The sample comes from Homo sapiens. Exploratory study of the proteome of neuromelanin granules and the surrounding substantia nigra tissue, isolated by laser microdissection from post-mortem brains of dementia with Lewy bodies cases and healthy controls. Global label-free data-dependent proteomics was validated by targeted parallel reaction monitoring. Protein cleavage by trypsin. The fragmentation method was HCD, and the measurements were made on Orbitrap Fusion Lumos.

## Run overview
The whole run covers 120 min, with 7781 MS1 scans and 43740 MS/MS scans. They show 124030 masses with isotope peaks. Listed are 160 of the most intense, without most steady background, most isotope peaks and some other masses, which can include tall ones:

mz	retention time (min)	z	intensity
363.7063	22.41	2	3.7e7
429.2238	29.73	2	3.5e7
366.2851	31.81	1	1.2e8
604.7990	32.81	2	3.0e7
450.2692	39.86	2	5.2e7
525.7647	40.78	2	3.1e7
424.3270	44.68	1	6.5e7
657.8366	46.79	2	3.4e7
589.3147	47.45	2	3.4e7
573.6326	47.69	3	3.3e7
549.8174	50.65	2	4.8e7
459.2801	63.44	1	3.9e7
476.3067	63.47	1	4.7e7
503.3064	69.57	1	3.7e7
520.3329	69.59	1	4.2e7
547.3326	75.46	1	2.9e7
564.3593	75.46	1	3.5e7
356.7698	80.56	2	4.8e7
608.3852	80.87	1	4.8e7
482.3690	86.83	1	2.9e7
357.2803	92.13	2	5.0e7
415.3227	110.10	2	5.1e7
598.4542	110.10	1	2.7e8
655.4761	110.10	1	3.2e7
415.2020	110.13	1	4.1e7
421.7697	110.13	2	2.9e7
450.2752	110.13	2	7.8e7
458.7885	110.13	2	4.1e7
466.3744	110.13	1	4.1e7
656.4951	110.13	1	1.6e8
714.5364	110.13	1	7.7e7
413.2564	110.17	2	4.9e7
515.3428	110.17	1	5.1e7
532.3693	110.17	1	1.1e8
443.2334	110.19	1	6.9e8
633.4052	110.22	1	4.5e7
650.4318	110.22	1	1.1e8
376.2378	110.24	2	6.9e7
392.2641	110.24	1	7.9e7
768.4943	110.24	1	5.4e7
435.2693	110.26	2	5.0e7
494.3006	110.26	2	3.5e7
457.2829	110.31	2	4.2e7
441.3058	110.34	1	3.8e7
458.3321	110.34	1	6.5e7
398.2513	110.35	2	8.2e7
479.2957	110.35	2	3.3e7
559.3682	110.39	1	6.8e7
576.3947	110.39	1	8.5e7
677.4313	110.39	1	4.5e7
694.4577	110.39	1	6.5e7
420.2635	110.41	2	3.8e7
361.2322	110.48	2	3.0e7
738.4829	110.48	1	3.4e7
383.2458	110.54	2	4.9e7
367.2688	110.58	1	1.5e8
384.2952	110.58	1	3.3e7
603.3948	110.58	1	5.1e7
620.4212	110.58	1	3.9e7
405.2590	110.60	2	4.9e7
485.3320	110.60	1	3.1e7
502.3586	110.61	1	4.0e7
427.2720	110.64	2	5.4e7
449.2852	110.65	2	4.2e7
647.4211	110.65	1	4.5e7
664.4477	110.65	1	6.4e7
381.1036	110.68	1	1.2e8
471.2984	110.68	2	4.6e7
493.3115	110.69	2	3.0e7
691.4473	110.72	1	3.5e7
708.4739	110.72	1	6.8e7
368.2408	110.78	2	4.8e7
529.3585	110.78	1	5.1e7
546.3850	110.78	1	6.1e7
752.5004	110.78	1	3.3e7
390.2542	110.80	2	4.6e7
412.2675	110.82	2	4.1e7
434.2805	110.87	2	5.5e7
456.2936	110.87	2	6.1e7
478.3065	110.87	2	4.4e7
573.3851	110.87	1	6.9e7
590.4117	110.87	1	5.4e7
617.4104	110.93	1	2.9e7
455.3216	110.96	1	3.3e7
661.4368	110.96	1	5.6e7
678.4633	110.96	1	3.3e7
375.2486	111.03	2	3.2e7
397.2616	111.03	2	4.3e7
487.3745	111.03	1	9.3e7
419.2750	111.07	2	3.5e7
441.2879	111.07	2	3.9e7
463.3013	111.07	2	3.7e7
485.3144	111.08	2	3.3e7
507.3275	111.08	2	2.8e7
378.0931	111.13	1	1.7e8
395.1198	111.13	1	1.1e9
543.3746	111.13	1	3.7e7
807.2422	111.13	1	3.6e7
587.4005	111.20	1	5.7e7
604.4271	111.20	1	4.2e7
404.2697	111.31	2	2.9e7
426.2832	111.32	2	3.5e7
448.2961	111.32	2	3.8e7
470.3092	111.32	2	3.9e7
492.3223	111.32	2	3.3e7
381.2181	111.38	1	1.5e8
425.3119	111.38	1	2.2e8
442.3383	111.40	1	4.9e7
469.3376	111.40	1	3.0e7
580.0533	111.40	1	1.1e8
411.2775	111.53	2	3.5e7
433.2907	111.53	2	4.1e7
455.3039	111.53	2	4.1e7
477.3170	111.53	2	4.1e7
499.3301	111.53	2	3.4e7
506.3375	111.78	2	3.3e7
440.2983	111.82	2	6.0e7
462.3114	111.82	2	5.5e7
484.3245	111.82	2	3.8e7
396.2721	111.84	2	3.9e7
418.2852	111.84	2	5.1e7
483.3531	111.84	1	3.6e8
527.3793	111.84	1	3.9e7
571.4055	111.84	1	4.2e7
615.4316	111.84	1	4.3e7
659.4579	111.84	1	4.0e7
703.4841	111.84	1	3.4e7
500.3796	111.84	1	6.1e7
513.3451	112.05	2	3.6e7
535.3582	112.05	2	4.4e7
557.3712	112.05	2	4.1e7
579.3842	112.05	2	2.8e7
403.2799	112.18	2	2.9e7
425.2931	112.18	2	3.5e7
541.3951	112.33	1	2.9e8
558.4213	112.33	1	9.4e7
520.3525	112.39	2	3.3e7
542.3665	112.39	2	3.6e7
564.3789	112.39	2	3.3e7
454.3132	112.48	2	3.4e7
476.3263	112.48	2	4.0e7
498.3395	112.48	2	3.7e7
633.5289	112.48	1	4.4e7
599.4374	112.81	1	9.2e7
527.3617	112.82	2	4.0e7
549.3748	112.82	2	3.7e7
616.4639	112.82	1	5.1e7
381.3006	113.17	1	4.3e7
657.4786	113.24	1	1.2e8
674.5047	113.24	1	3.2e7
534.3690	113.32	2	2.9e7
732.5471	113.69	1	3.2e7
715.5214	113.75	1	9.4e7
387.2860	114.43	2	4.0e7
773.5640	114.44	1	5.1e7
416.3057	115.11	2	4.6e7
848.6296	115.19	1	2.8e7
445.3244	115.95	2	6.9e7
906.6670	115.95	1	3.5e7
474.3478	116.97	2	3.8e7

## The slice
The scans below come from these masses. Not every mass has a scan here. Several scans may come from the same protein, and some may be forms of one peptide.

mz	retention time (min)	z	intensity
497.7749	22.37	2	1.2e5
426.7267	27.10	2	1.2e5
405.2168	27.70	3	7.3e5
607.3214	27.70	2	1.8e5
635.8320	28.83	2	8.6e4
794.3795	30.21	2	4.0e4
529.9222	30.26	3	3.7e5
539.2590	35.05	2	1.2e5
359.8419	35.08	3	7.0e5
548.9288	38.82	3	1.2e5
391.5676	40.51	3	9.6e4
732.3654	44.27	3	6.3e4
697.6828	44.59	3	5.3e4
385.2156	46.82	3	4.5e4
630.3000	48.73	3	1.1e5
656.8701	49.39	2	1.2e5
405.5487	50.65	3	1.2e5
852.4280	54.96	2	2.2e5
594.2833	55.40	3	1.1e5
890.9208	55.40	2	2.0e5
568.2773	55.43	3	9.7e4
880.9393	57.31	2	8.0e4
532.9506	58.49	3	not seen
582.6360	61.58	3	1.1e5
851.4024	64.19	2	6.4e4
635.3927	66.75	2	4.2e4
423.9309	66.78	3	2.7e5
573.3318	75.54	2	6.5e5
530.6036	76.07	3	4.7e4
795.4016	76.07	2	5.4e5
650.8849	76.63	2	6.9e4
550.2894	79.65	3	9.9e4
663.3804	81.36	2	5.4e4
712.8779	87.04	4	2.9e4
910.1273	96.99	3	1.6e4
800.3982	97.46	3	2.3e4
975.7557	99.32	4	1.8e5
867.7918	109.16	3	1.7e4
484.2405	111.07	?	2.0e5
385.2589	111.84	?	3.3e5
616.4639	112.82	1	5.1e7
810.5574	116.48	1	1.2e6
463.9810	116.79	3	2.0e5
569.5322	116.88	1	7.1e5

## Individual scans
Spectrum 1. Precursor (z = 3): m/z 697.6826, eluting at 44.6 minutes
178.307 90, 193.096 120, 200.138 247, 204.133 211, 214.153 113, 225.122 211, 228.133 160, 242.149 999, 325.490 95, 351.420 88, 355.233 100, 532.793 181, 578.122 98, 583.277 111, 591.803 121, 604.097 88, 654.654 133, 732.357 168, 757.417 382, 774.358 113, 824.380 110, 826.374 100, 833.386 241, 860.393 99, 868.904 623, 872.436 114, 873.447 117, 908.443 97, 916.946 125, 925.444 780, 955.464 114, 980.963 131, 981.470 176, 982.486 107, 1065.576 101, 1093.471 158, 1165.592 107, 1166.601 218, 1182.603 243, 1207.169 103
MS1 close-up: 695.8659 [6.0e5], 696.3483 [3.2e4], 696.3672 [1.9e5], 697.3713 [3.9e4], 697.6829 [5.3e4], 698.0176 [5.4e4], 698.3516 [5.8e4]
Annotation:
204.133	y2 +GK
757.417	y7
872.436	y8 +D
732.357	y12++
833.386	y14++ +SD
868.904	y15++ +A
925.444	y16++ +I
242.149	b2 +LQ
355.233	b3 +I
824.380	y14-H2O++
860.393	y15-NH3++
980.963	y17-NH3++
225.122	b2-NH3
214.153	a2
200.138	int. NL-CO
228.133	int. NL
873.447	y8 isotope
981.470	y17-NH3++ isotope
Match: LQIASDENYK[Carbamidomethyl]DPTNLQGK (confidence 20%); LQIASDE[Carbamidomethyl]NYKDPTNLQGK (confidence 15%)
From: Spectrin alpha chain, non-erythrocytic 1 (SPTAN1, Q13813), if the peptide is right

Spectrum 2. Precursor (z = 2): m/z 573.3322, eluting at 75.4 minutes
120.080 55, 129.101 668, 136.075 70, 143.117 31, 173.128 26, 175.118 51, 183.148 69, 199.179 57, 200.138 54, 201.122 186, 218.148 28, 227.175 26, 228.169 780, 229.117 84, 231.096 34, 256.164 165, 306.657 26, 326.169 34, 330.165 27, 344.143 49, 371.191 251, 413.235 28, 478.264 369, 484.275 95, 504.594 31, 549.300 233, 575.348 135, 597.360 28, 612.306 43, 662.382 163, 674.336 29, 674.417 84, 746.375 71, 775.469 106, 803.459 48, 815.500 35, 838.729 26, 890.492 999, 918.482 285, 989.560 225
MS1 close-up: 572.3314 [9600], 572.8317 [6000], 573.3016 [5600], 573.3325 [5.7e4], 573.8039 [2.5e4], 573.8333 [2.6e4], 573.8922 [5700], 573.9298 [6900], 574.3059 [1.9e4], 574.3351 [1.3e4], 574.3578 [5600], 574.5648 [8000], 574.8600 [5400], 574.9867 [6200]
Annotation:
218.148	y2 +AK
478.264	y4 +PY
549.300	y5 +A
662.382	y6 +L
775.469	y7 +L
890.492	y8 +D
989.560	y9 +V
256.164	b2 +[Carbamidomethyl]-VV
371.191	b3 +D
484.275	b4 +L
597.360	b5 +L
200.138	y2-H2O
201.122	y2-NH3
129.101	a1
228.169	a2
199.179	int. LL-CO
227.175	int. LL
229.117	int. DL
413.235	int. DLLA
136.075	imm. Y
Match: [Carbamidomethyl]-VVDLLAPYAK (confidence 85%)
From: ATP synthase F(1) complex subunit beta, mitochondrial (ATP5F1B, P06576)

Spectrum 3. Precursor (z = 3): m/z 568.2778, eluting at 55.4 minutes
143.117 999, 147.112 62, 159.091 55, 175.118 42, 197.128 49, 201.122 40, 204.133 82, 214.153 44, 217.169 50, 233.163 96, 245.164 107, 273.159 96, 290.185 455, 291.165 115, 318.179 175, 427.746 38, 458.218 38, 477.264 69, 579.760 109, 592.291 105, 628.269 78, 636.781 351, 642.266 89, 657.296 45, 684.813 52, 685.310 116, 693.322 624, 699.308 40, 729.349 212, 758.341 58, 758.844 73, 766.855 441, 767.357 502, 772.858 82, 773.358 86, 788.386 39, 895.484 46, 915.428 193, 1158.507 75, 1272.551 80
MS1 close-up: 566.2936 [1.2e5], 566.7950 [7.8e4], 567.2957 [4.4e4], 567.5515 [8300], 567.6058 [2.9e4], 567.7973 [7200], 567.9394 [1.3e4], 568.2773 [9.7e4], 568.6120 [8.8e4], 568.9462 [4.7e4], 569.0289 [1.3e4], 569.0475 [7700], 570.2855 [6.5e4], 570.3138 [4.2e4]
Annotation:
147.112	y1 +K
204.133	y2 +G
291.165	y3 +S
477.264	y5 +SV
592.291	y6 +D
729.349	y7 +H
915.428	y8 +W
458.218	y8++
1158.507	y10 +NE
579.760	y10++
1272.551	y11 +N
636.781	y11++
693.322	y12++ +I
766.855	y13++ +F
318.179	b2 +[Carbamidomethyl]-IF
788.386	b6
657.296	b10++
628.269	y11-NH3++
684.813	y12-NH3++
758.341	y13-NH3++
143.117	a1
290.185	a2
159.091	imm. W
758.844	y13-NH3++ isotope
767.357	y13++ isotope
Match: [Carbamidomethyl]-IFINNEWHDSVSGK (confidence 80%)
From: Aldehyde dehydrogenase 1A1 (ALDH1A1, P00352), if the peptide is right

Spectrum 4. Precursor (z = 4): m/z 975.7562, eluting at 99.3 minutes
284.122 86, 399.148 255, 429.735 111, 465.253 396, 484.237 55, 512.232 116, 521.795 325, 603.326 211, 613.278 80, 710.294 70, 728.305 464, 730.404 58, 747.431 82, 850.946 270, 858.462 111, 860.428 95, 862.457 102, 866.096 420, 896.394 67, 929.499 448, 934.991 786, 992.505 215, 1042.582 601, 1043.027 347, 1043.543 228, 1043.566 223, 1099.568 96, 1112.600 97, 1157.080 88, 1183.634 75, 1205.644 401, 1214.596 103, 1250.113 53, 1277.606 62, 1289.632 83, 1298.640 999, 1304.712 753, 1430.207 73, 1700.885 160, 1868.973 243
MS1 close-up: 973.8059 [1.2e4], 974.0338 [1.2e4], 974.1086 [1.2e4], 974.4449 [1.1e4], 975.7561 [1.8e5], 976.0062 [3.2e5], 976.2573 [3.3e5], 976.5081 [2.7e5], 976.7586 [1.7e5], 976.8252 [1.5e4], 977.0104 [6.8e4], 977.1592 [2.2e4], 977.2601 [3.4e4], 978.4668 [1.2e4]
Annotation:
747.431	y7
862.457	y8 +D
1112.600	y10 +HL
1183.634	y11 +A
1700.885	y16
850.946	y16++
1868.973	y18 +PA
934.991	y18++
992.505	y19++ +D
1043.027	y20++ +T
1099.568	y21++ +L
1157.080	y22++ +D
1214.596	y23++ +D
1250.113	y24++ +A
1298.640	y25++ +P
866.096	y25+++
730.404	b7
858.462	b8 +Q
429.735	b8++
929.499	b9 +A
465.253	b9++
1042.582	b10 +I
521.795	b10++
1205.644	b11 +Y
603.326	b11++
1304.712	b12 +V
1289.632	y25-H2O++
284.122	int. PAD
399.148	int. PADD
512.232	int. PADDL
613.278	int. PADDLT
Match: [Carbamidomethyl]-KGSITSVQAIYVPADDLTDPAPATTFAHLDATTVLSR (confidence 50%); K[Carbamidomethyl]GSITSVQAIYVPADDLTDPAPATTFAHLDATTVLSR (confidence 10%)
From: ATP synthase F(1) complex subunit beta, mitochondrial (ATP5F1B, P06576), if the peptide is right

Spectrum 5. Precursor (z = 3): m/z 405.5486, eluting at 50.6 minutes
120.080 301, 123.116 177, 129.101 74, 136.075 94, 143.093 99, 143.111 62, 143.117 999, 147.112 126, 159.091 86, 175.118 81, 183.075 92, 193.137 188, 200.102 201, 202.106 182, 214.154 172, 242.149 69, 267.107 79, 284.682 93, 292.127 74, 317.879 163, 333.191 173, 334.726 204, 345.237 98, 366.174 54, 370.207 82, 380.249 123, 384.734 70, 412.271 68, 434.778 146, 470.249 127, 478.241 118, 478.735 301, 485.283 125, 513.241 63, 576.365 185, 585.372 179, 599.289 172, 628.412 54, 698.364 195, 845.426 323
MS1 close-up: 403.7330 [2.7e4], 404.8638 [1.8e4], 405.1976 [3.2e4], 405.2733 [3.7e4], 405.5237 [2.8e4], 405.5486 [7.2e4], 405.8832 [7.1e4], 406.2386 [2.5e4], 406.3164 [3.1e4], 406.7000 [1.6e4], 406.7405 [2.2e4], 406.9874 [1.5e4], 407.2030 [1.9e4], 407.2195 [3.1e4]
Annotation:
147.112	y1 +K
333.191	y2 +W
470.249	y3 +H
599.289	y4 +E
698.364	y5 +V
845.426	y6 +F
242.149	b2 +[Carbamidomethyl]-LA
370.207	b3 +Q
129.101	y1-H2O
478.241	y7-H2O++
478.735	y7-NH3++
143.117	a1
214.154	a2
200.102	int. AQ
267.107	int. EH
366.174	int. VEH
513.241	int. FVEH
120.080	imm. F
159.091	imm. W
Match: [Carbamidomethyl]-LAQFVEHWK (confidence 70%)
From: Spectrin alpha chain, non-erythrocytic 1 (SPTAN1, Q13813), if the peptide is right

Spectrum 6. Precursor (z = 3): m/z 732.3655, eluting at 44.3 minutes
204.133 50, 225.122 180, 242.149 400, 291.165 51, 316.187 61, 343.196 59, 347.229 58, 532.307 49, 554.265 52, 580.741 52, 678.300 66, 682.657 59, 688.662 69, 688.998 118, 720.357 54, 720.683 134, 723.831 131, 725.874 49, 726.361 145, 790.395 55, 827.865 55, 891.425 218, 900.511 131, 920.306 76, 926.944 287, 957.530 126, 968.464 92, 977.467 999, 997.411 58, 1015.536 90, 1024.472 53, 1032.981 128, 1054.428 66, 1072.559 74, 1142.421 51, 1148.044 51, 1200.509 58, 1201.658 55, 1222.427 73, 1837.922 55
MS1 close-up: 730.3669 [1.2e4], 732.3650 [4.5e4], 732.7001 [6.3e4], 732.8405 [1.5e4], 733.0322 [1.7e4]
Annotation: no assignments
Match: unidentified

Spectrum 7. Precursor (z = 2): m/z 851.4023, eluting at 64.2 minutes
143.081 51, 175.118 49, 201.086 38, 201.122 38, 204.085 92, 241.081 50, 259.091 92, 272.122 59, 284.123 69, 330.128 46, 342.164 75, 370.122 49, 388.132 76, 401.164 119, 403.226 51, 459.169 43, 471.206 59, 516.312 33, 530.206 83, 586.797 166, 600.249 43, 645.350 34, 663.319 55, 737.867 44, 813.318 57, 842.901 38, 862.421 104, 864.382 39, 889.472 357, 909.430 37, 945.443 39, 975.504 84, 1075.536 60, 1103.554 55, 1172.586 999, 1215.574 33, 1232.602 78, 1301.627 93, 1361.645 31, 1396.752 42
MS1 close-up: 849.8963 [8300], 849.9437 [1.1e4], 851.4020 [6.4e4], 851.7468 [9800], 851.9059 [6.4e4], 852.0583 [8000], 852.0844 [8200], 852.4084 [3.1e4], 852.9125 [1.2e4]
Annotation:
175.118	y1 +R
403.226	y3 +VE
516.312	y4 +I
645.350	y5 +E
889.472	y7 +PF
1075.536	y9 +GE
1172.586	y10 +P
586.797	y10++
1301.627	y11 +E
143.081	b2 +AA
272.122	b3 +E
401.164	b4 +E
530.206	b5 +E
813.318	b8 +PGE
201.086	int. AE
241.081	int. EE-H2O
259.091	int. EE
284.123	int. EPG
330.128	int. AEE
370.122	int. EEE-H2O
388.132	int. EEE
459.169	int. AEEE
Match: AAEEEPGEPFEIVER (confidence 99%)
From: Ankyrin-2 (ANK2, Q01484)

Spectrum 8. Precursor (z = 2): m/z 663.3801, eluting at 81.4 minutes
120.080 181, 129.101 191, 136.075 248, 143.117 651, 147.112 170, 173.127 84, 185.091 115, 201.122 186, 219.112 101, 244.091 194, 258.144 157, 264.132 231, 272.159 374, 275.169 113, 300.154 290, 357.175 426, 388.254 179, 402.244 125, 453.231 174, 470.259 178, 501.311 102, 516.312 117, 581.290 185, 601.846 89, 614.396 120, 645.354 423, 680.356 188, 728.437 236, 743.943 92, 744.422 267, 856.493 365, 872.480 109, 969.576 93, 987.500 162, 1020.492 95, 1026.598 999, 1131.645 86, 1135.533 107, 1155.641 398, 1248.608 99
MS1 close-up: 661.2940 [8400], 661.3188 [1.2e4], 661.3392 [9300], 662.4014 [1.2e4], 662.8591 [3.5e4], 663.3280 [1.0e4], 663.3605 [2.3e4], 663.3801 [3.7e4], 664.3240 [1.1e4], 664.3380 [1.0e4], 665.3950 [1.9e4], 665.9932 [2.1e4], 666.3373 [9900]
Annotation:
402.244	y3 +NLR
501.311	y4 +V
614.396	y5 +L
728.437	y6 +N
856.493	y7 +Q
969.576	y8 +L
1026.598	y9 +G
1155.641	y10 +E
300.154	b2 +[Carbamidomethyl]-IE
357.175	b3 +G
470.259	b4 +L
581.290	b5-NH3
143.117	a1
272.159	a2
Match: [Carbamidomethyl]-IEGLQNLVNLR (confidence 85%)
From: Protein phosphatase 1 regulatory subunit 7 (PPP1R7, Q15435)

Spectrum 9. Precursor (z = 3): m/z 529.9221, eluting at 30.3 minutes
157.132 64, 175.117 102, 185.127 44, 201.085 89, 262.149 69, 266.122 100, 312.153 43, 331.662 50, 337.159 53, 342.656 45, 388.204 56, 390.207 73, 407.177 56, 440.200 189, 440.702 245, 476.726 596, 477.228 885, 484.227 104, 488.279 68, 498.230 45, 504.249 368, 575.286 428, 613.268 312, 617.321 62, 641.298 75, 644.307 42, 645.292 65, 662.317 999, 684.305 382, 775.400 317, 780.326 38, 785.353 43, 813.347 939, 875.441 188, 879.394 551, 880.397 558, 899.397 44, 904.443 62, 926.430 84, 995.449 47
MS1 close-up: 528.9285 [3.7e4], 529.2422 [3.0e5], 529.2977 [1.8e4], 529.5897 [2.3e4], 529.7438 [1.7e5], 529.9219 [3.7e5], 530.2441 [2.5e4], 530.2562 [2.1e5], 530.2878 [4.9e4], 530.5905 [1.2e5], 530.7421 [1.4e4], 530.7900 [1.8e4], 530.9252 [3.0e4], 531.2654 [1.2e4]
Annotation:
175.117	y1 +R
262.149	y2 +S
390.207	y3 +Q
504.249	y4 +N
575.286	y5 +A
662.317	y6 +S
331.662	y6++
775.400	y7 +L
388.204	y7++
904.443	y8 +E
266.122	b2 +HQ
337.159	b3 +A
484.227	b4 +F
613.268	b5 +E
684.305	b6 +A
342.656	b6++
813.347	b7 +E
407.177	b7++
926.430	b8 +L
644.307	y6-H2O
645.292	y6-NH3
995.449	b9-H2O
498.230	b9-H2O++
785.353	a7
201.085	int. EA
Match: HQAFEAELSANQSR (confidence 99%)
From: Spectrin alpha chain, non-erythrocytic 1 (SPTAN1, Q13813)

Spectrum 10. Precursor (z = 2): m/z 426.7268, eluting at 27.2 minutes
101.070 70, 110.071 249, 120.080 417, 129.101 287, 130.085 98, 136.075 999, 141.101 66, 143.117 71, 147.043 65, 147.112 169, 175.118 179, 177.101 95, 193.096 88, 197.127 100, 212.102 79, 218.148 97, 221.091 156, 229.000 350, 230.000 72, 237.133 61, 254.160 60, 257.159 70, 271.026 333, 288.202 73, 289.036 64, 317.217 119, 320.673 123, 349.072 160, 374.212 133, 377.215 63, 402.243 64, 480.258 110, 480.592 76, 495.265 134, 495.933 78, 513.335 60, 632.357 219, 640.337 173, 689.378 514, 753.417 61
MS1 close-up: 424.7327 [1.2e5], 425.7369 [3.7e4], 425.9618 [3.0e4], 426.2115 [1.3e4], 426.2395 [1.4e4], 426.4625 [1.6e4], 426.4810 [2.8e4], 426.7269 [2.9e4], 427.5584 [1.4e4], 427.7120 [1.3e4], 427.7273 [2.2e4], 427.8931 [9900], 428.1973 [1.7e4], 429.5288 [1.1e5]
Annotation:
147.112	y1 +K
218.148	y2 +A
317.217	y3 +V
632.357	y6 +SLD
689.378	y7 +G
221.091	b2 +YG
129.101	y1-H2O
130.085	y1-NH3
193.096	a2
136.075	imm. Y
Match: YGSLDVAK (confidence 99%)
From: Ankyrin-2 (ANK2, Q01484)

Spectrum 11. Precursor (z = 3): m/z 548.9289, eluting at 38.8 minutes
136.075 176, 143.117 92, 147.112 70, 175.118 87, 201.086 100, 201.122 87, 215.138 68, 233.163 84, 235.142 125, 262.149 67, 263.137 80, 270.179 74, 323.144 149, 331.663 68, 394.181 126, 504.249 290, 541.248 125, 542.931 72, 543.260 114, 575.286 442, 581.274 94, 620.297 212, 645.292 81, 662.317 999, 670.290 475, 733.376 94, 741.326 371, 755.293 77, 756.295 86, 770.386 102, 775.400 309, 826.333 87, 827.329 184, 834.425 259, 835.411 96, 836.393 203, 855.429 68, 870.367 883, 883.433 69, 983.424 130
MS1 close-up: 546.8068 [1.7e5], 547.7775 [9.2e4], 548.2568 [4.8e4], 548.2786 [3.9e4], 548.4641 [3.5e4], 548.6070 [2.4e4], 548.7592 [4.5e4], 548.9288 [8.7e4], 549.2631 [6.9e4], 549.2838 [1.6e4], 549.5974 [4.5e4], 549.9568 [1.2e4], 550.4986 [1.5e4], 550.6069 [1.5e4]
Relative to scan 9, the neutral mass is about 57.02 Da heavier. The peaks in common include that scan's y1, y2, y4, y5, y6, y6++ and y7. Shifted by that mass: scan 9's b2 to 323.144, b3 to 394.181, b4 to 541.248, b5 to 670.290, b6 to 741.326.
Annotation:
175.118	y1 +R
262.149	y2 +S
504.249	y4 +NQ
575.286	y5 +A
662.317	y6 +S
331.663	y6++
775.400	y7 +L
323.144	b2 +[Carbamidomethyl]-HQ
394.181	b3 +A
541.248	b4 +F
670.290	b5 +E
741.326	b6 +A
870.367	b7 +E
645.292	y6-NH3
201.086	int. EA
201.122	int. LS
Match: [Carbamidomethyl]-HQAFEAELSANQSR (confidence 60%); H[Carbamidomethyl]QAFEAELSANQSR (confidence 15%)
From: Spectrin alpha chain, non-erythrocytic 1 (SPTAN1, Q13813), if the peptide is right

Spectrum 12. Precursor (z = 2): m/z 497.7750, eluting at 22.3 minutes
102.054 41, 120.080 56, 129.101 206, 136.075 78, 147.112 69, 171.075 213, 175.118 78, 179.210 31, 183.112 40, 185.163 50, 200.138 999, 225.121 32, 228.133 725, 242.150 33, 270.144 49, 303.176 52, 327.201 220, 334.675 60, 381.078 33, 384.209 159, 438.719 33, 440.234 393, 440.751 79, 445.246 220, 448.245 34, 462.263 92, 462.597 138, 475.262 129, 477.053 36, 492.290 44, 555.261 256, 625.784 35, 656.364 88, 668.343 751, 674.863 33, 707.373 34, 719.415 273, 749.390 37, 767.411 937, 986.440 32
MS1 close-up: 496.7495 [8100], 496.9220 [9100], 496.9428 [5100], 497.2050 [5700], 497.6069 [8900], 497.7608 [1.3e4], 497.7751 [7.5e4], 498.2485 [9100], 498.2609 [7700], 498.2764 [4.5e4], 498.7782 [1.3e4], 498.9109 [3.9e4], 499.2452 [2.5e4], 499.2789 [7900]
Annotation:
175.118	y1 +R
303.176	y3 +GA
440.234	y4 +H
555.261	y5 +D
668.343	y6 +L
334.675	y6++
767.411	y7 +V
384.209	y7++
440.751	y8++ +L
228.133	b2 +[Carbamidomethyl]-GL
327.201	b3 +V
749.390	b7
200.138	a2
Match: [Carbamidomethyl]-GLVLDHGAR (confidence 80%)
From: T-complex protein 1 subunit zeta (CCT6A, P40227) (or a close relative), if the peptide is right

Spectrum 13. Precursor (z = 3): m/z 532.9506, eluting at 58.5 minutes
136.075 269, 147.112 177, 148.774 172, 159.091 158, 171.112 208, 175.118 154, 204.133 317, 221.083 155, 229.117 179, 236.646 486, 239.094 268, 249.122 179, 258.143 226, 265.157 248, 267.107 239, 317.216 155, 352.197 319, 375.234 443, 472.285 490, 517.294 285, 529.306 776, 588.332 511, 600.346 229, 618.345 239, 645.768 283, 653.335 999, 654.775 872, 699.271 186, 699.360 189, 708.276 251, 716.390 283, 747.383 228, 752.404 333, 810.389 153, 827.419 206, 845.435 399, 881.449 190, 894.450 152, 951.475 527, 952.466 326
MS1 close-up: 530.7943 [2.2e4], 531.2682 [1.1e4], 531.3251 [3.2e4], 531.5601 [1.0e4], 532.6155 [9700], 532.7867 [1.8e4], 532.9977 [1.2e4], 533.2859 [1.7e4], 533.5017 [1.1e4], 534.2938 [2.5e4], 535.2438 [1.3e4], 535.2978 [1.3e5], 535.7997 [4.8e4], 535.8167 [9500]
Annotation:
204.133	y1 +K[Carbamidomethyl]
317.216	y2 +L
517.294	y4 +EA
588.332	y5 +A
716.390	y6 +Q
845.435	y7 +E
352.197	b3 +THL
653.335	b6 +PGF
752.404	b7 +V
881.449	b8 +E
699.360	y6-NH3
827.419	y7-H2O
Match: THLPGFVEQAEALK[Carbamidomethyl] (confidence 70%); THLPGFVEQAE[Carbamidomethyl]ALK (confidence 5%)
From: Peroxiredoxin-5, mitochondrial (PRDX5, P30044), if the peptide is right

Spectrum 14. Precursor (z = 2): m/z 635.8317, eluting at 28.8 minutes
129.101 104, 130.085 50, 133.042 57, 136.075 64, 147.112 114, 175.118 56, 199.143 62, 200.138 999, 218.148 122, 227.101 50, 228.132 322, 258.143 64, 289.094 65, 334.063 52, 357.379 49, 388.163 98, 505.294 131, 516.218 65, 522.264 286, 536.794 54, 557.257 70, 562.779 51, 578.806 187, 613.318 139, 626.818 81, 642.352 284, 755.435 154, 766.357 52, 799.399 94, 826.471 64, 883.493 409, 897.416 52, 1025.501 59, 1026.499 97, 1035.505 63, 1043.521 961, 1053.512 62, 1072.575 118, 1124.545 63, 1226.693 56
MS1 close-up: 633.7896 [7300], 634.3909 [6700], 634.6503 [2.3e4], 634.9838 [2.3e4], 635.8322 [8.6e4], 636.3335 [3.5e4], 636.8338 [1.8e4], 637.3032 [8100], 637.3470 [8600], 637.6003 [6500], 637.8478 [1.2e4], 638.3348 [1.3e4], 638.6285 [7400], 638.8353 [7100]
Annotation:
147.112	y1 +K
218.148	y2 +A
505.294	y5 +SSI
642.352	y6 +H
755.435	y7 +I
826.471	y8 +A
883.493	y9 +G
1043.521	y10 +C[Carbamidomethyl]
522.264	y10++
578.806	y11++ +L
228.132	b2 +[Carbamidomethyl]-GL
388.163	b3 +C[Carbamidomethyl]
516.218	b5 +GA
766.357	b7 +IH
1053.512	b10 +SSI
1124.545	b11 +A
562.779	b11++
129.101	y1-H2O
130.085	y1-NH3
1026.499	y10-NH3
1035.505	b10-H2O
200.138	a2
626.818	precursor-H2O++
289.094	int. C[Carbamidomethyl]GA
133.042	imm. C(cam)
Match: [Carbamidomethyl]-GLC[Carbamidomethyl]GAIHSSIAK (confidence 80%)
From: ATP synthase F(1) complex subunit gamma, mitochondrial (ATP5F1C, P36542), if the peptide is right

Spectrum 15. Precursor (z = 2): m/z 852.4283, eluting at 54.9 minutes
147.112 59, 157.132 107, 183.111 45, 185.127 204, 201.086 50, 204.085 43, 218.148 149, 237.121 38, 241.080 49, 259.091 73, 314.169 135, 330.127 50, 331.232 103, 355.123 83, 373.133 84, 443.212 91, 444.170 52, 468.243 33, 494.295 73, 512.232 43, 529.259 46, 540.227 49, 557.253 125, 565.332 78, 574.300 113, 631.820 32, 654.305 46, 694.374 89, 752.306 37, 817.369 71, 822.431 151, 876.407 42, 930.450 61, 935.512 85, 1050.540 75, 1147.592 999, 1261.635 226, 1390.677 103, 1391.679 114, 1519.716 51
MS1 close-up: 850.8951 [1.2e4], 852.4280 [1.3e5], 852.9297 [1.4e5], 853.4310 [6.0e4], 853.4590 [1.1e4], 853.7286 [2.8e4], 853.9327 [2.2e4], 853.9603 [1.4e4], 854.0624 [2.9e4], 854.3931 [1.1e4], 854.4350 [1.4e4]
Annotation:
147.112	y1 +K
218.148	y2 +A
331.232	y3 +I
494.295	y4 +Y
565.332	y5 +A
694.374	y6 +E
822.431	y7 +Q
935.512	y8 +L
1050.540	y9 +D
1147.592	y10 +P
574.300	y10++
1261.635	y11 +N
1390.677	y12 +E
1519.716	y13 +E
185.127	b2 +LA
314.169	b3 +E
443.212	b4 +E
557.253	b5 +N
654.305	b6 +P
540.227	b5-NH3
752.306	b7-NH3
157.132	a2
529.259	a5
201.086	int. AE
241.080	int. EE-H2O
259.091	int. EE
330.127	int. AEE
355.123	int. EEN-H2O
373.133	int. EEN
444.170	int. AEEN
1391.679	y12 isotope
Match: LAEENPDLQEAYIAK (confidence 99%)
From: Ganglioside-induced differentiation-associated protein 1 (GDAP1, Q8TB36)

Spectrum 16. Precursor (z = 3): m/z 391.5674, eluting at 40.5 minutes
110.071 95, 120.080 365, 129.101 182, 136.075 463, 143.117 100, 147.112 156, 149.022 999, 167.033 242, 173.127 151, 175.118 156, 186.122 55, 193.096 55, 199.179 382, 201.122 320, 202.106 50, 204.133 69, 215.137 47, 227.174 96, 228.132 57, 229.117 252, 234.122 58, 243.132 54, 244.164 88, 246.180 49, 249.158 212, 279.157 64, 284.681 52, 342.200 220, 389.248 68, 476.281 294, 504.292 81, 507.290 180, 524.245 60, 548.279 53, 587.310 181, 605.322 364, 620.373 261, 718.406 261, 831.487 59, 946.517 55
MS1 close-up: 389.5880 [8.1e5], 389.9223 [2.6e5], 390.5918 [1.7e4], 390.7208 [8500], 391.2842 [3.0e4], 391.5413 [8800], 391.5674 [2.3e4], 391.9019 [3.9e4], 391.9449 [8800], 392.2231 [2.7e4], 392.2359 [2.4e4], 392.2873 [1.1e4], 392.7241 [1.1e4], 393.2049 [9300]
Annotation:
147.112	y1 +K
389.248	y3 +GK[Carbamidomethyl]
476.281	y4 +S
605.322	y5 +E
718.406	y6 +I
831.487	y7 +L
946.517	y8 +D
227.174	b2 +IL
342.200	b3 +D
129.101	y1-H2O
587.310	y5-H2O
199.179	a2
Match: ILDLIESGK[Carbamidomethyl]K (confidence 70%)
From: Aldehyde dehydrogenase 1A1 (ALDH1A1, P00352), if the peptide is right

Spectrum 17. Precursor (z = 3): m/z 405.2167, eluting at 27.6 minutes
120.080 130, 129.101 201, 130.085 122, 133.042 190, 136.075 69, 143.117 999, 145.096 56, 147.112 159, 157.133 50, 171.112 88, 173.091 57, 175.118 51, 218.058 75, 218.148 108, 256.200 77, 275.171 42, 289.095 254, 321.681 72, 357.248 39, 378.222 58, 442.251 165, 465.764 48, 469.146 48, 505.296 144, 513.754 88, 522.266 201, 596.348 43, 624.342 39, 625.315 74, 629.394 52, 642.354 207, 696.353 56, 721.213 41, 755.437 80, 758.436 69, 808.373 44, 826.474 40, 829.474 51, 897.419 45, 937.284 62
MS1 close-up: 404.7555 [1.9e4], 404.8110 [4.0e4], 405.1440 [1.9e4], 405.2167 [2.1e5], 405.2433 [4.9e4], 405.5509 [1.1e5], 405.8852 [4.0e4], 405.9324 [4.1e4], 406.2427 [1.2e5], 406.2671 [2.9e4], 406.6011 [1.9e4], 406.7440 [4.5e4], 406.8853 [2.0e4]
Annotation:
147.112	y1 +K
218.148	y2 +A
505.296	y5 +SSI
642.354	y6 +H
321.681	y6++
755.437	y7 +I
378.222	y7++
826.474	y8 +A
442.251	y9++ +G
522.266	y10++ +C[Carbamidomethyl]
171.112	b2 +GL
129.101	y1-H2O
130.085	y1-NH3
624.342	y6-H2O
513.754	y10-NH3++
143.117	a2
218.058	int. C[Carbamidomethyl]G
289.095	int. C[Carbamidomethyl]GA
133.042	imm. C(cam)
Match: GLC[Carbamidomethyl]GAIHSSIAK (confidence 99%)
From: ATP synthase F(1) complex subunit gamma, mitochondrial (ATP5F1C, P36542)

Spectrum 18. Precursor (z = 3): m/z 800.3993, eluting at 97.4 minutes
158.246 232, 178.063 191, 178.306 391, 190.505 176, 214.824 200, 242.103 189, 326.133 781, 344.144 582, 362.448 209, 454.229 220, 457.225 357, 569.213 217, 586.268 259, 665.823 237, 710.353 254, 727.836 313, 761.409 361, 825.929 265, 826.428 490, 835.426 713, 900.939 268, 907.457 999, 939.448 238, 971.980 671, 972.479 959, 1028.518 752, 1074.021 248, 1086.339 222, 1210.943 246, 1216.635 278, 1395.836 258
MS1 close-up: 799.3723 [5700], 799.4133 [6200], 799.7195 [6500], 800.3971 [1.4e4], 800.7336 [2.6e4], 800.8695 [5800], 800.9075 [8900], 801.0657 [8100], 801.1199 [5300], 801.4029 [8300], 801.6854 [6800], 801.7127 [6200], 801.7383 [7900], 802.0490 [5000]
Annotation:
835.426	y7
761.409	y13++
825.929	y14++ +E
907.457	y15++ +Y
971.980	y16++ +E
1028.518	y17++ +L
344.144	b3 +[Acetyl]-ATE
457.225	b4 +L
586.268	b5 +E
326.133	b3-H2O
826.428	y14++ isotope
972.479	y16++ isotope
Match: [Acetyl]-ATELEYESVLC[Carbamidomethyl]VKPDVSVYR (confidence 90%)
From: Adaptin ear-binding coat-associated protein 1 (NECAP1, Q8NC96)

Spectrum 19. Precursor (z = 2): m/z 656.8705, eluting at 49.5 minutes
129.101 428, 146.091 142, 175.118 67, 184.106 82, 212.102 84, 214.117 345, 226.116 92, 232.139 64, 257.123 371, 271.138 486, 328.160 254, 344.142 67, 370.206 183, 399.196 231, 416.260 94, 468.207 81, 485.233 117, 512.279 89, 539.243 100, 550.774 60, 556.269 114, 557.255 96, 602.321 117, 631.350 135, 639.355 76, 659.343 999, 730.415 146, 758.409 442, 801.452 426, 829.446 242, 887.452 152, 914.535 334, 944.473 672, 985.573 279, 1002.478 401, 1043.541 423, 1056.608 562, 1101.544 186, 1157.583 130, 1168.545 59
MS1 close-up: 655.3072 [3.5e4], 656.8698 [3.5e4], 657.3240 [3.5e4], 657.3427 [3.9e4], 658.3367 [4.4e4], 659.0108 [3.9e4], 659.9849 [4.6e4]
Annotation:
175.118	y1 +R
631.350	y6
730.415	y7 +V
801.452	y8 +A
914.535	y9 +L
985.573	y10 +A
1056.608	y11 +A
257.123	b2 +[Carbamidomethyl]-AQ
328.160	b3 +A
399.196	b4 +A
512.279	b5 +L
271.138	int. QAA
Match: [Carbamidomethyl]-AQAALAVNISAAR (confidence 65%)
From: T-complex protein 1 subunit zeta (CCT6A, P40227), if the peptide is right

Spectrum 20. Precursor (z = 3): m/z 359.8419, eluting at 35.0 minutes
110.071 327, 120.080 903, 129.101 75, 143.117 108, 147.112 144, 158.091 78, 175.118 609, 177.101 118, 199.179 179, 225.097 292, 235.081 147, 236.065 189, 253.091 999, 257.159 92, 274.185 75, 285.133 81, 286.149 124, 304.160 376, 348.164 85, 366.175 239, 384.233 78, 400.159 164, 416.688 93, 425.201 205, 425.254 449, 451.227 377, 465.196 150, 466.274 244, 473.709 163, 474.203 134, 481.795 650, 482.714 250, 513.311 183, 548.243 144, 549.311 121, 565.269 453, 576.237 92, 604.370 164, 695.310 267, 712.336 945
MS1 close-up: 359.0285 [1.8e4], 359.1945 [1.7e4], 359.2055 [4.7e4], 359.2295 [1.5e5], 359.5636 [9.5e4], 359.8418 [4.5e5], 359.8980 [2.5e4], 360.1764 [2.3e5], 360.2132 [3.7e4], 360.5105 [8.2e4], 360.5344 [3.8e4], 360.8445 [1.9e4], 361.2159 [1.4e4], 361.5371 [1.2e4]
Annotation:
175.118	y1 +R
304.160	y2 +E
451.227	y3 +F
565.269	y4 +N
712.336	y5 +F
425.201	y6++ +H
482.714	y7++ +D
366.175	b3 +LDH
158.091	y1-NH3
286.149	y2-H2O
548.243	y4-NH3
695.310	y5-NH3
416.688	y6-NH3++
473.709	y7-H2O++
474.203	y7-NH3++
348.164	b3-H2O
225.097	int. DH-CO
253.091	int. DH
285.133	int. HF
400.159	int. DHF
110.071	imm. H
120.080	imm. F
Match: LDHFNFER (confidence 99%)
From: Dipeptidyl peptidase 2 (DPP7, Q9UHL4)

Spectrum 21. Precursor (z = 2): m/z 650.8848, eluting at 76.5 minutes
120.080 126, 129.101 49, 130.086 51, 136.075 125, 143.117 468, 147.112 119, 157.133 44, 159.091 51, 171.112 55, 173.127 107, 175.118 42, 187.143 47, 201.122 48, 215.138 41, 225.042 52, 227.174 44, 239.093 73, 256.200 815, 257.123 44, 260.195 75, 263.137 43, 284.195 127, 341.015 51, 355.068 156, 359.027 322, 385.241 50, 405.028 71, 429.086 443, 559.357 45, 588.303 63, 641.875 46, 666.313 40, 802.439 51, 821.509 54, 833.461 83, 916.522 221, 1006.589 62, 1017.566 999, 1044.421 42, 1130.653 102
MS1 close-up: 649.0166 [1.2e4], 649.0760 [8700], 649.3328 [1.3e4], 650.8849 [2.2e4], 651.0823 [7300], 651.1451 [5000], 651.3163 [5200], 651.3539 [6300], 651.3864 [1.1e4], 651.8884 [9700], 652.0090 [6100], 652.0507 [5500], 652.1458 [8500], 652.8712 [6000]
Annotation:
147.112	y1 +K
260.195	y2 +I
559.357	y4 +WL
916.522	y7 +TQQ
1017.566	y8 +T
1130.653	y9 +I
171.112	b1 +[Carbamidomethyl]-L
284.195	b2 +I
385.241	b3 +T
129.101	y1-H2O
130.086	y1-NH3
143.117	a1
256.200	a2
641.875	precursor-H2O++
187.143	int. IT-CO
215.138	int. IT
227.174	int. LI
257.123	int. QQ
159.091	imm. W
Match: [Carbamidomethyl]-LITTQQWLIK (confidence 85%)
From: ATP synthase F(0) complex subunit a (MT-ATP6, P00846)

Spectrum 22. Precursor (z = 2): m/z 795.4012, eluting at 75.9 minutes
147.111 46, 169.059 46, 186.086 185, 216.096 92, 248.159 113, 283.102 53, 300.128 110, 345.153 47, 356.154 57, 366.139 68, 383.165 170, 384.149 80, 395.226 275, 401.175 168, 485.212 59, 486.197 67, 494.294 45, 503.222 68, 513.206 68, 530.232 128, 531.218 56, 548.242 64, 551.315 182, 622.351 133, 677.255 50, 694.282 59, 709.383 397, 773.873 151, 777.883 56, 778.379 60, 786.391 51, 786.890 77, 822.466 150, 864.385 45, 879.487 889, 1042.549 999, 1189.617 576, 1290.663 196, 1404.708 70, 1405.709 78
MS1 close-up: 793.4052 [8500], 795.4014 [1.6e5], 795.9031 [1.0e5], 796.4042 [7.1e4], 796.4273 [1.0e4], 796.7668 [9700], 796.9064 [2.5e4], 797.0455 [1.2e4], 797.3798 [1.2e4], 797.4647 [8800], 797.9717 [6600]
Annotation:
147.111	y1 +K
248.159	y2 +T
395.226	y3 +F
494.294	y4 +V
551.315	y5 +G
622.351	y6 +A
709.383	y7 +S
822.466	y8 +L
879.487	y9 +G
1042.549	y10 +Y
1189.617	y11 +F
1290.663	y12 +T
1404.708	y13 +N
186.086	b2 +AN
300.128	b3 +N
401.175	b4 +T
548.242	b5 +F
169.059	b2-NH3
283.102	b3-NH3
383.165	b4-H2O
384.149	b4-NH3
530.232	b5-H2O
531.218	b5-NH3
694.282	b6-NH3
864.385	b8-NH3
786.391	precursor-H2O++
786.890	precursor-NH3++
216.096	int. NT
1405.709	y13 isotope
Match: ANNTFYGLSAGVFTK (confidence 99%)
From: Aldehyde dehydrogenase 1A1 (ALDH1A1, P00352)

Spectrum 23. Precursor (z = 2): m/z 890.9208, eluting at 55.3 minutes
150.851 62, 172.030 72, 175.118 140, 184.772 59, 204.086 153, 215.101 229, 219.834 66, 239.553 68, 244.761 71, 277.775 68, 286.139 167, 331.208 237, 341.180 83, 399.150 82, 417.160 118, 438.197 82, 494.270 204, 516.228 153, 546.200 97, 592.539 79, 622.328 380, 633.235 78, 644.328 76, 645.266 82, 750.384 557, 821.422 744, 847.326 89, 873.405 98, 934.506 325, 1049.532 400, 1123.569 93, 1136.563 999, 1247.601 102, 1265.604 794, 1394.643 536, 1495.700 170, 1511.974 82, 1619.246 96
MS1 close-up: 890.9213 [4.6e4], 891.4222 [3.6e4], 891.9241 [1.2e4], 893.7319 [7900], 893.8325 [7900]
Annotation:
175.118	y1 +R
331.208	y3 +GV
494.270	y4 +Y
622.328	y5 +Q
750.384	y6 +Q
821.422	y7 +A
934.506	y8 +L
1049.532	y9 +D
1136.563	y10 +S
1265.604	y11 +E
1394.643	y12 +E
1495.700	y13 +T
215.101	b2 +VD
286.139	b3 +A
516.228	b5 +TE
645.266	b6 +E
847.326	b8 +SD
1247.601	y11-H2O
417.160	int. DATE
Match: VDATEESDLAQQYGVR (confidence 99%)
From: Protein disulfide-isomerase (P4HB, P07237)

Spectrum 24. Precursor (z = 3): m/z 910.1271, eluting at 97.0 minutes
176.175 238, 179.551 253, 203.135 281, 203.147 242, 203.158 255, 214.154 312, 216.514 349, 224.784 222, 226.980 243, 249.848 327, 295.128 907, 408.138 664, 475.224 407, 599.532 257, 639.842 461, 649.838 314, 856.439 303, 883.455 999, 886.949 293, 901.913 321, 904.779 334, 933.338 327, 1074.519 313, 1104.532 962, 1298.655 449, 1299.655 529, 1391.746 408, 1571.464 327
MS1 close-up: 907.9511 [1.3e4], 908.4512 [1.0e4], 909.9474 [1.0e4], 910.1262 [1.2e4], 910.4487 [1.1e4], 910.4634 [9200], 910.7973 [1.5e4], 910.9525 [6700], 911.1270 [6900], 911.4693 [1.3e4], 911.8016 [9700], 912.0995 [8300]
Annotation:
295.128	y2 +FE
883.455	b8
639.842	b12++
1391.746	b13 +L
1104.532	b20++
Match: [Carbamidomethyl]-RAAGEVLEPANLLAEEKDEDLLFE (confidence 20%); RAAGEVLE[Carbamidomethyl]PANLLAEEKDEDLLFE (confidence 5%)
From: V-type proton ATPase subunit D (ATP6V1D, Q9Y5K8), if the peptide is right

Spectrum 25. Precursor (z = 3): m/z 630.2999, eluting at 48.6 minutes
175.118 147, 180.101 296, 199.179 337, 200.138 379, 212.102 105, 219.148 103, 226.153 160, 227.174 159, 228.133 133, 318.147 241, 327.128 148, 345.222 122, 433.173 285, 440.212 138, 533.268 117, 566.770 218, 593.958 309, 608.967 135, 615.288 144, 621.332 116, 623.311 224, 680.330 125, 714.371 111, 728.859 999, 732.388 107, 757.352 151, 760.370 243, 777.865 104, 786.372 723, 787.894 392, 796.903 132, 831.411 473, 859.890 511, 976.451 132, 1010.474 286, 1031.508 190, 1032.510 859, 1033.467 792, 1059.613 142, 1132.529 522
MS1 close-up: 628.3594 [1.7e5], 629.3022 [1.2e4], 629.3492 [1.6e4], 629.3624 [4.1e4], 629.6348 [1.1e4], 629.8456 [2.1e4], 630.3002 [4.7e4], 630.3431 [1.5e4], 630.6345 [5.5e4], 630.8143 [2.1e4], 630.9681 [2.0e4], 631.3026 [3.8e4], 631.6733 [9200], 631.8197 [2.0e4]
Annotation:
175.118	y1 +R
345.222	y3 +VA
623.311	y5 +YD
760.370	y6 +H
976.451	y8 +SE
1033.467	y9 +G
1132.529	y10 +V
566.770	y10++
680.330	y12++ +NI
728.859	y13++ +P
786.372	y14++ +D
859.890	y15++ +M[Oxidation]
318.147	b2 +[Carbamidomethyl]-IM[Oxidation]
433.173	b3 +D
757.352	b6 +PNI
777.865	y14-NH3++
608.967	precursor-CH4SO+++
200.138	int. NI-CO
212.102	int. PN
228.133	int. NI
327.128	int. DPN
440.212	int. DPNI
Match: [Carbamidomethyl]-IM[Oxidation]DPNIVGSEHYDVAR (confidence 85%)
From: ATP synthase F(1) complex subunit beta, mitochondrial (ATP5F1B, P06576)

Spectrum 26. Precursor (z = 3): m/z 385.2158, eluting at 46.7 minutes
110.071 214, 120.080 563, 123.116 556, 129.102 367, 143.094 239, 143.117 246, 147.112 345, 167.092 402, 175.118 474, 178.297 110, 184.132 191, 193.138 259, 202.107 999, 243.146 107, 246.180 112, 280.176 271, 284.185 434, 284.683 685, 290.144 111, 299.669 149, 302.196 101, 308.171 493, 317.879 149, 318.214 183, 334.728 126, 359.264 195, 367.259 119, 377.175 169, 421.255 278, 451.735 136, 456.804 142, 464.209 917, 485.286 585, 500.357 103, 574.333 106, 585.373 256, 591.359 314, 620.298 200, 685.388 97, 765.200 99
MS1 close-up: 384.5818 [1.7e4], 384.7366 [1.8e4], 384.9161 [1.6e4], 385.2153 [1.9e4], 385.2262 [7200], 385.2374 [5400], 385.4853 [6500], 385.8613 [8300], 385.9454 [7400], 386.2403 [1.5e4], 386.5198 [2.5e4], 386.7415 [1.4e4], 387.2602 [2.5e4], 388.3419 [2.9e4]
Annotation:
175.118	y1 +R
290.144	y2 +D
377.175	y3 +S
464.209	y4 +S
620.298	y6 +GV
308.171	b2 +[Carbamidomethyl]-HL
421.255	b3 +L
591.359	b5 +IG
167.092	a1
280.176	a2
110.071	imm. H
Match: [Carbamidomethyl]-HLLIGVSSDR (confidence 40%); H[Carbamidomethyl]LLIGVSSDR (confidence 30%)
From: ATP synthase F(1) complex subunit gamma, mitochondrial (ATP5F1C, P36542), if the peptide is right

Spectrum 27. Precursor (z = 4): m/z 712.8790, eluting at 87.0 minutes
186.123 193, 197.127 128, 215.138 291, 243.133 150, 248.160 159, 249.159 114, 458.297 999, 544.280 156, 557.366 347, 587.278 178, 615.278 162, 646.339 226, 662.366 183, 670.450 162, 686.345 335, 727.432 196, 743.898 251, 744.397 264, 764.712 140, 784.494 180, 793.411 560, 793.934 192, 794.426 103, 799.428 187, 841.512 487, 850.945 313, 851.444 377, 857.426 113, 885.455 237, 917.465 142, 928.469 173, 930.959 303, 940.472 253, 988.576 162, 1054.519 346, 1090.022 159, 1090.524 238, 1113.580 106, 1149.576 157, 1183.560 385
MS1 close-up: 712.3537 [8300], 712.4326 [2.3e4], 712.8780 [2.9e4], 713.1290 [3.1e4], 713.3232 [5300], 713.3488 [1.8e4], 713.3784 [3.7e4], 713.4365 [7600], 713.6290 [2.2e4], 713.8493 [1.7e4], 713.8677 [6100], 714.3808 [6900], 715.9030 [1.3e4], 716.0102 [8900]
Annotation:
248.160	y2 +TK
458.297	y4 +PL
557.366	y5 +V
670.450	y6 +L
784.494	y7 +N
841.512	y8 +G
988.576	y9 +F
587.278	b5
686.345	b6 +V
799.428	b7 +L
928.469	b8 +E
1113.580	b10 +GK
662.366	b12++ +PI
743.898	b13++ +Y
850.945	b15++ +VD
930.959	b16++ +C[Carbamidomethyl]
1090.022	b19++ +FGN
764.712	b20+++ +L
186.123	int. GK
197.127	int. VP
215.138	int. LT
744.397	b13++ isotope
851.444	b15++ isotope
1090.524	b19++ isotope
Match: SRDVEVLEGKPIYVDC[Carbamidomethyl]FGNLVPLTK (confidence 99%)
From: Ankyrin-2 (ANK2, Q01484)
Further peaks fit a co-eluting peptide: ELENFFQELEK [z=2] - b2 243.133, y5 646.339, y6 793.411, y7 940.472, y8 1054.519, y9 1183.560

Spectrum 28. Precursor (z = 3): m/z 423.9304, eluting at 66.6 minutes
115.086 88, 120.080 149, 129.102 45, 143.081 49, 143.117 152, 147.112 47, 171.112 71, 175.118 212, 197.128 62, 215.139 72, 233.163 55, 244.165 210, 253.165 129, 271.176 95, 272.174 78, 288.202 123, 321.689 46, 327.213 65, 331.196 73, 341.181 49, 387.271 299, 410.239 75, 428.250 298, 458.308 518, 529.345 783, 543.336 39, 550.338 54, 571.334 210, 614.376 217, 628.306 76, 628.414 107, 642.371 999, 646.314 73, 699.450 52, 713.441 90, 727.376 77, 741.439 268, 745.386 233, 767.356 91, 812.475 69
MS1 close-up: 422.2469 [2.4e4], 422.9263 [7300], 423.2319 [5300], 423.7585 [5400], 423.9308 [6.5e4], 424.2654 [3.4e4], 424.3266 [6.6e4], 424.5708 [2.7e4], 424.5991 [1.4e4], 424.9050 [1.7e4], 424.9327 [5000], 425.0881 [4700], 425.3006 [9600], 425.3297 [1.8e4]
Annotation:
175.118	y1 +R
387.271	y3 +LV
458.308	y4 +A
529.345	y5 +A
628.414	y6 +V
699.450	y7 +A
571.334	b5
642.371	b6 +A
741.439	b7 +V
812.475	b8 +A
713.441	a7
115.086	int. AA-CO
143.081	int. AA
143.117	int. AV-CO
171.112	int. AV
Match: ALLC[Carbamidomethyl]LAVAALVR (confidence 95%)
From: Protein disulfide-isomerase (P4HB, P07237)

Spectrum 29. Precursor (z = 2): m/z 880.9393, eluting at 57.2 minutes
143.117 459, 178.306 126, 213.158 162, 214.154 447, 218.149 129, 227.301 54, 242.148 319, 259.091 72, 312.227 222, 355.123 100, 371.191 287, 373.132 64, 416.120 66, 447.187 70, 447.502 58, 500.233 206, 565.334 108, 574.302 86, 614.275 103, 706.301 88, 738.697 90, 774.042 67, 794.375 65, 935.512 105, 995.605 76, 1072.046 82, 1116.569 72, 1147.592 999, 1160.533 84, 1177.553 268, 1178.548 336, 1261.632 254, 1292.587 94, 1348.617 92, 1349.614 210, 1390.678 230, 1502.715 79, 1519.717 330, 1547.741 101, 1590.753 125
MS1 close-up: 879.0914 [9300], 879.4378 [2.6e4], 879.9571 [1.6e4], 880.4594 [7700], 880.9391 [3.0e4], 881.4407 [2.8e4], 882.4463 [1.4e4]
Compared with scan 15, the neutral mass is about 57.02 Da heavier. Recurring here: that scan's y2, y5, y8, y10, y10++, y11, y12 and y13. Moved by the same mass: that scan's b2 to 242.148, b3 to 371.191, b4 to 500.233, b5 to 614.275.
Annotation:
218.149	y2 +AK
565.334	y5 +AYI
935.512	y8 +LQE
1147.592	y10 +PD
574.302	y10++
1261.632	y11 +N
1390.678	y12 +E
1519.717	y13 +E
1590.753	y14 +A
242.148	b2 +[Carbamidomethyl]-LA
371.191	b3 +E
500.233	b4 +E
614.275	b5 +N
143.117	a1
214.154	a2
259.091	int. EE
355.123	int. EEN-H2O
373.132	int. EEN
Match: [Carbamidomethyl]-LAEENPDLQEAYIAK (confidence 80%)
From: Ganglioside-induced differentiation-associated protein 1 (GDAP1, Q8TB36), if the peptide is right

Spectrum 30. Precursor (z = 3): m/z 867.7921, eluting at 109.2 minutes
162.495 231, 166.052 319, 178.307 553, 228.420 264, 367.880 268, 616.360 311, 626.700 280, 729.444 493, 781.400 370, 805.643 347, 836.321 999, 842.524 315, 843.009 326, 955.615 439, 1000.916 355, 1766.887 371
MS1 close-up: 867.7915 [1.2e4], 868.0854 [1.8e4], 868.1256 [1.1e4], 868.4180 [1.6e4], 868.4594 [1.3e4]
Annotation:
616.360	y5
729.444	y6 +I
842.524	y7 +I
955.615	y8 +L
Match: VATAQDDITGDGTTSNVLIIGE[Carbamidomethyl]LLK (confidence 35%)
From: T-complex protein 1 subunit zeta (CCT6A, P40227), if the peptide is right

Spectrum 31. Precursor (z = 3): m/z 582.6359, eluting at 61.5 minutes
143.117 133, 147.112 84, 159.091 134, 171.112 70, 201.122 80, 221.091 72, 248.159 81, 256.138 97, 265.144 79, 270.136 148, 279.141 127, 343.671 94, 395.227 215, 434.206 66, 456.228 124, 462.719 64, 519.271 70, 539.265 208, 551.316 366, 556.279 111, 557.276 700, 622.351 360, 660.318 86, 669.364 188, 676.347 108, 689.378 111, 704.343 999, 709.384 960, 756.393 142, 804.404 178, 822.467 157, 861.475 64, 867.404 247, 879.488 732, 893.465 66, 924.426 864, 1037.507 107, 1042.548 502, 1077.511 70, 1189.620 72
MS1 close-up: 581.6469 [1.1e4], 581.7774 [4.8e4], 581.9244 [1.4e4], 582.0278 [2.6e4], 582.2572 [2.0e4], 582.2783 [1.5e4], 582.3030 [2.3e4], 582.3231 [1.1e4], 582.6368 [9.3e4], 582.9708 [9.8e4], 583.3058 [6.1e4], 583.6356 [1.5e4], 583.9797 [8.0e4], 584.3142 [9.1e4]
Relative to scan 22, this peptide measures about 156.10 Da heavier. Recurring here: scan 22's y3, y5, y6, y7, y8, y9, y10 and y11. Moved by the same mass: scan 22's b3 to 456.228 (b4 here), b4 to 557.276 (b5 here), b5 to 704.343 (b6 here).
Annotation:
147.112	y1 +K
248.159	y2 +T
395.227	y3 +F
551.316	y5 +GV
622.351	y6 +A
709.384	y7 +S
822.467	y8 +L
879.488	y9 +G
1042.548	y10 +Y
1189.620	y11 +F
456.228	b4
557.276	b5 +T
279.141	b5++
704.343	b6 +F
867.404	b7 +Y
434.206	b7++
924.426	b8 +G
462.719	b8++
1037.507	b9 +L
861.475	y9-H2O
539.265	b5-H2O
270.136	b5-H2O++
343.671	b6-H2O++
676.347	a6
143.117	int. GL-CO
171.112	int. GL
201.122	int. LS
221.091	int. YG
Match: RANNTFYGLSAGVFTK (confidence 99%)
From: Aldehyde dehydrogenase 1A1 (ALDH1A1, P00352)

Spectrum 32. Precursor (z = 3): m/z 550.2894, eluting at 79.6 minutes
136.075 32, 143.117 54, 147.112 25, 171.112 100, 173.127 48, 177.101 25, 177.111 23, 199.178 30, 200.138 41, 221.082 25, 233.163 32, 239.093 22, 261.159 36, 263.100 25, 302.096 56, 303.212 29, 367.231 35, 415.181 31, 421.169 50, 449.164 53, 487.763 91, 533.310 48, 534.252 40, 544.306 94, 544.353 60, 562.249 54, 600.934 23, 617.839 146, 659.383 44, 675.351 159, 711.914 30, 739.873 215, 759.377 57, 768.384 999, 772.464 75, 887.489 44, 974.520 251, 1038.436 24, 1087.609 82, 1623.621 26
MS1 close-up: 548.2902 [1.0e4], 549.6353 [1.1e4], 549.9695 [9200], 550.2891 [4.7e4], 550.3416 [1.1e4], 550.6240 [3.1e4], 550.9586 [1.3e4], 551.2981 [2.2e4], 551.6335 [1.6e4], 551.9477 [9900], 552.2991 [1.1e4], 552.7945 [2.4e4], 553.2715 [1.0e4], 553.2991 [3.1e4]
Annotation:
147.112	y1 +K
303.212	y2 +R
544.353	y4 +QL
659.383	y5 +D
772.464	y6 +L
887.489	y7 +D
974.520	y8 +S
487.763	y8++
1087.609	y9 +I
544.306	y9++
617.839	y10++ +F
675.351	y11++ +D
739.873	y12++ +E
768.384	y13++ +G
171.112	b2 +IG
415.181	b4 +ED
562.249	b5 +F
200.138	y3-NH3++
759.377	y13-H2O++
143.117	a2
534.252	a5
233.163	int. FI-CO
261.159	int. FI
263.100	int. DF
302.096	int. GED
449.164	int. GEDF
Match: IGEDFISDLDQLRK (confidence 99%)
From: Glycogen phosphorylase, muscle form (PYGM, P11217)

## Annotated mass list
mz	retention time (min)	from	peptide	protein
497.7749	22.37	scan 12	[Carbamidomethyl]-GLVLDHGAR (uncertain)	CCT6A (or a close relative), if the peptide is right
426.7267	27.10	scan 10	YGSLDVAK	ANK2
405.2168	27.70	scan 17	GLC[Carbamidomethyl]GAIHSSIAK	ATP5F1C
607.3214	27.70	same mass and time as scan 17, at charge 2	GLC[Carbamidomethyl]GAIHSSIAK	ATP5F1C
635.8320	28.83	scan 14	[Carbamidomethyl]-GLC[Carbamidomethyl]GAIHSSIAK (uncertain)	ATP5F1C, if the peptide is right
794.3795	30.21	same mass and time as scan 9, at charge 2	HQAFEAELSANQSR	SPTAN1
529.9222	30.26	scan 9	HQAFEAELSANQSR	SPTAN1
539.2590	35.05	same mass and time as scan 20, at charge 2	LDHFNFER	DPP7
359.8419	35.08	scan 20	LDHFNFER	DPP7
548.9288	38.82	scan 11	[Carbamidomethyl]-HQAFEAELSANQSR (uncertain)	SPTAN1, if the peptide is right
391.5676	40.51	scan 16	ILDLIESGK[Carbamidomethyl]K (uncertain)	ALDH1A1, if the peptide is right
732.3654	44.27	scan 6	unknown	-
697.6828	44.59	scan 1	LQIASDENYK[Carbamidomethyl]DPTNLQGK (only a guess)	SPTAN1, if the peptide is right
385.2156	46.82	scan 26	[Carbamidomethyl]-HLLIGVSSDR (only a guess)	ATP5F1C, if the peptide is right
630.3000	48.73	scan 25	[Carbamidomethyl]-IM[Oxidation]DPNIVGSEHYDVAR	ATP5F1B
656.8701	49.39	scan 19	[Carbamidomethyl]-AQAALAVNISAAR (uncertain)	CCT6A, if the peptide is right
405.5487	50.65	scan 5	[Carbamidomethyl]-LAQFVEHWK (uncertain)	SPTAN1, if the peptide is right
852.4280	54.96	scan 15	LAEENPDLQEAYIAK	GDAP1
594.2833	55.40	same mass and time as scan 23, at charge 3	VDATEESDLAQQYGVR	P4HB
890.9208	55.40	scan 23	VDATEESDLAQQYGVR	P4HB
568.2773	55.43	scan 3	[Carbamidomethyl]-IFINNEWHDSVSGK (uncertain)	ALDH1A1, if the peptide is right
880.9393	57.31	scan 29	[Carbamidomethyl]-LAEENPDLQEAYIAK (uncertain)	GDAP1, if the peptide is right
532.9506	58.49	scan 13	THLPGFVEQAEALK[Carbamidomethyl] (uncertain)	PRDX5, if the peptide is right
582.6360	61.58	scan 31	RANNTFYGLSAGVFTK	ALDH1A1
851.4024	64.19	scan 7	AAEEEPGEPFEIVER	ANK2
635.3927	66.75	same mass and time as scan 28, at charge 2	ALLC[Carbamidomethyl]LAVAALVR	P4HB
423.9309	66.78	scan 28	ALLC[Carbamidomethyl]LAVAALVR	P4HB
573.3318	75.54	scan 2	[Carbamidomethyl]-VVDLLAPYAK	ATP5F1B
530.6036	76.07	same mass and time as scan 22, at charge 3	ANNTFYGLSAGVFTK	ALDH1A1
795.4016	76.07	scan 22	ANNTFYGLSAGVFTK	ALDH1A1
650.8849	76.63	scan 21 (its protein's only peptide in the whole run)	[Carbamidomethyl]-LITTQQWLIK	MT-ATP6 (rests on one peptide)
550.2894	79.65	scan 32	IGEDFISDLDQLRK	PYGM
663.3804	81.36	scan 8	[Carbamidomethyl]-IEGLQNLVNLR	PPP1R7
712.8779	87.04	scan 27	SRDVEVLEGKPIYVDC[Carbamidomethyl]FGNLVPLTK	ANK2
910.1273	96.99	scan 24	[Carbamidomethyl]-RAAGEVLEPANLLAEEKDEDLLFE (only a guess)	ATP6V1D, if the peptide is right
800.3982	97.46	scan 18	[Acetyl]-ATELEYESVLC[Carbamidomethyl]VKPDVSVYR	NECAP1
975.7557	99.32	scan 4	[Carbamidomethyl]-KGSITSVQAIYVPADDLTDPAPATTFAHLDATTVLSR (uncertain)	ATP5F1B, if the peptide is right
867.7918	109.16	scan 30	VATAQDDITGDGTTSNVLIIGE[Carbamidomethyl]LLK (only a guess)	CCT6A, if the peptide is right
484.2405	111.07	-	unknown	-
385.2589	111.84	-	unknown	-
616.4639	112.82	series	probably a PEG-type polymer or detergent, in a series 44.026 Da apart in neutral mass	-
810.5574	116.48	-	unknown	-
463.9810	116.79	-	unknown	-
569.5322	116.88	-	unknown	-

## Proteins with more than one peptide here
- Scans 2 and 25: 2 peptides of ATP synthase F(1) complex subunit beta, mitochondrial (ATP5F1B, P06576). These scans cover residues 189-198 and 407-422 of its 529 residues. Scan 4 may belong here too.
- Scans 7, 10 and 27: 3 peptides of Ankyrin-2 (ANK2, Q01484). These scans cover residues 573-580, 1370-1394 and 1540-1554 of its 3957 residues.
- Scans 22 and 31: 2 peptides of Aldehyde dehydrogenase 1A1 (ALDH1A1, P00352). These scans cover residues 420-435 of its 501 residues. Scans 3 and 16 may belong here too.
- Scans 23 and 28: 2 peptides of Protein disulfide-isomerase (P4HB, P07237). These scans cover residues 5-16 and 82-97 of its 508 residues.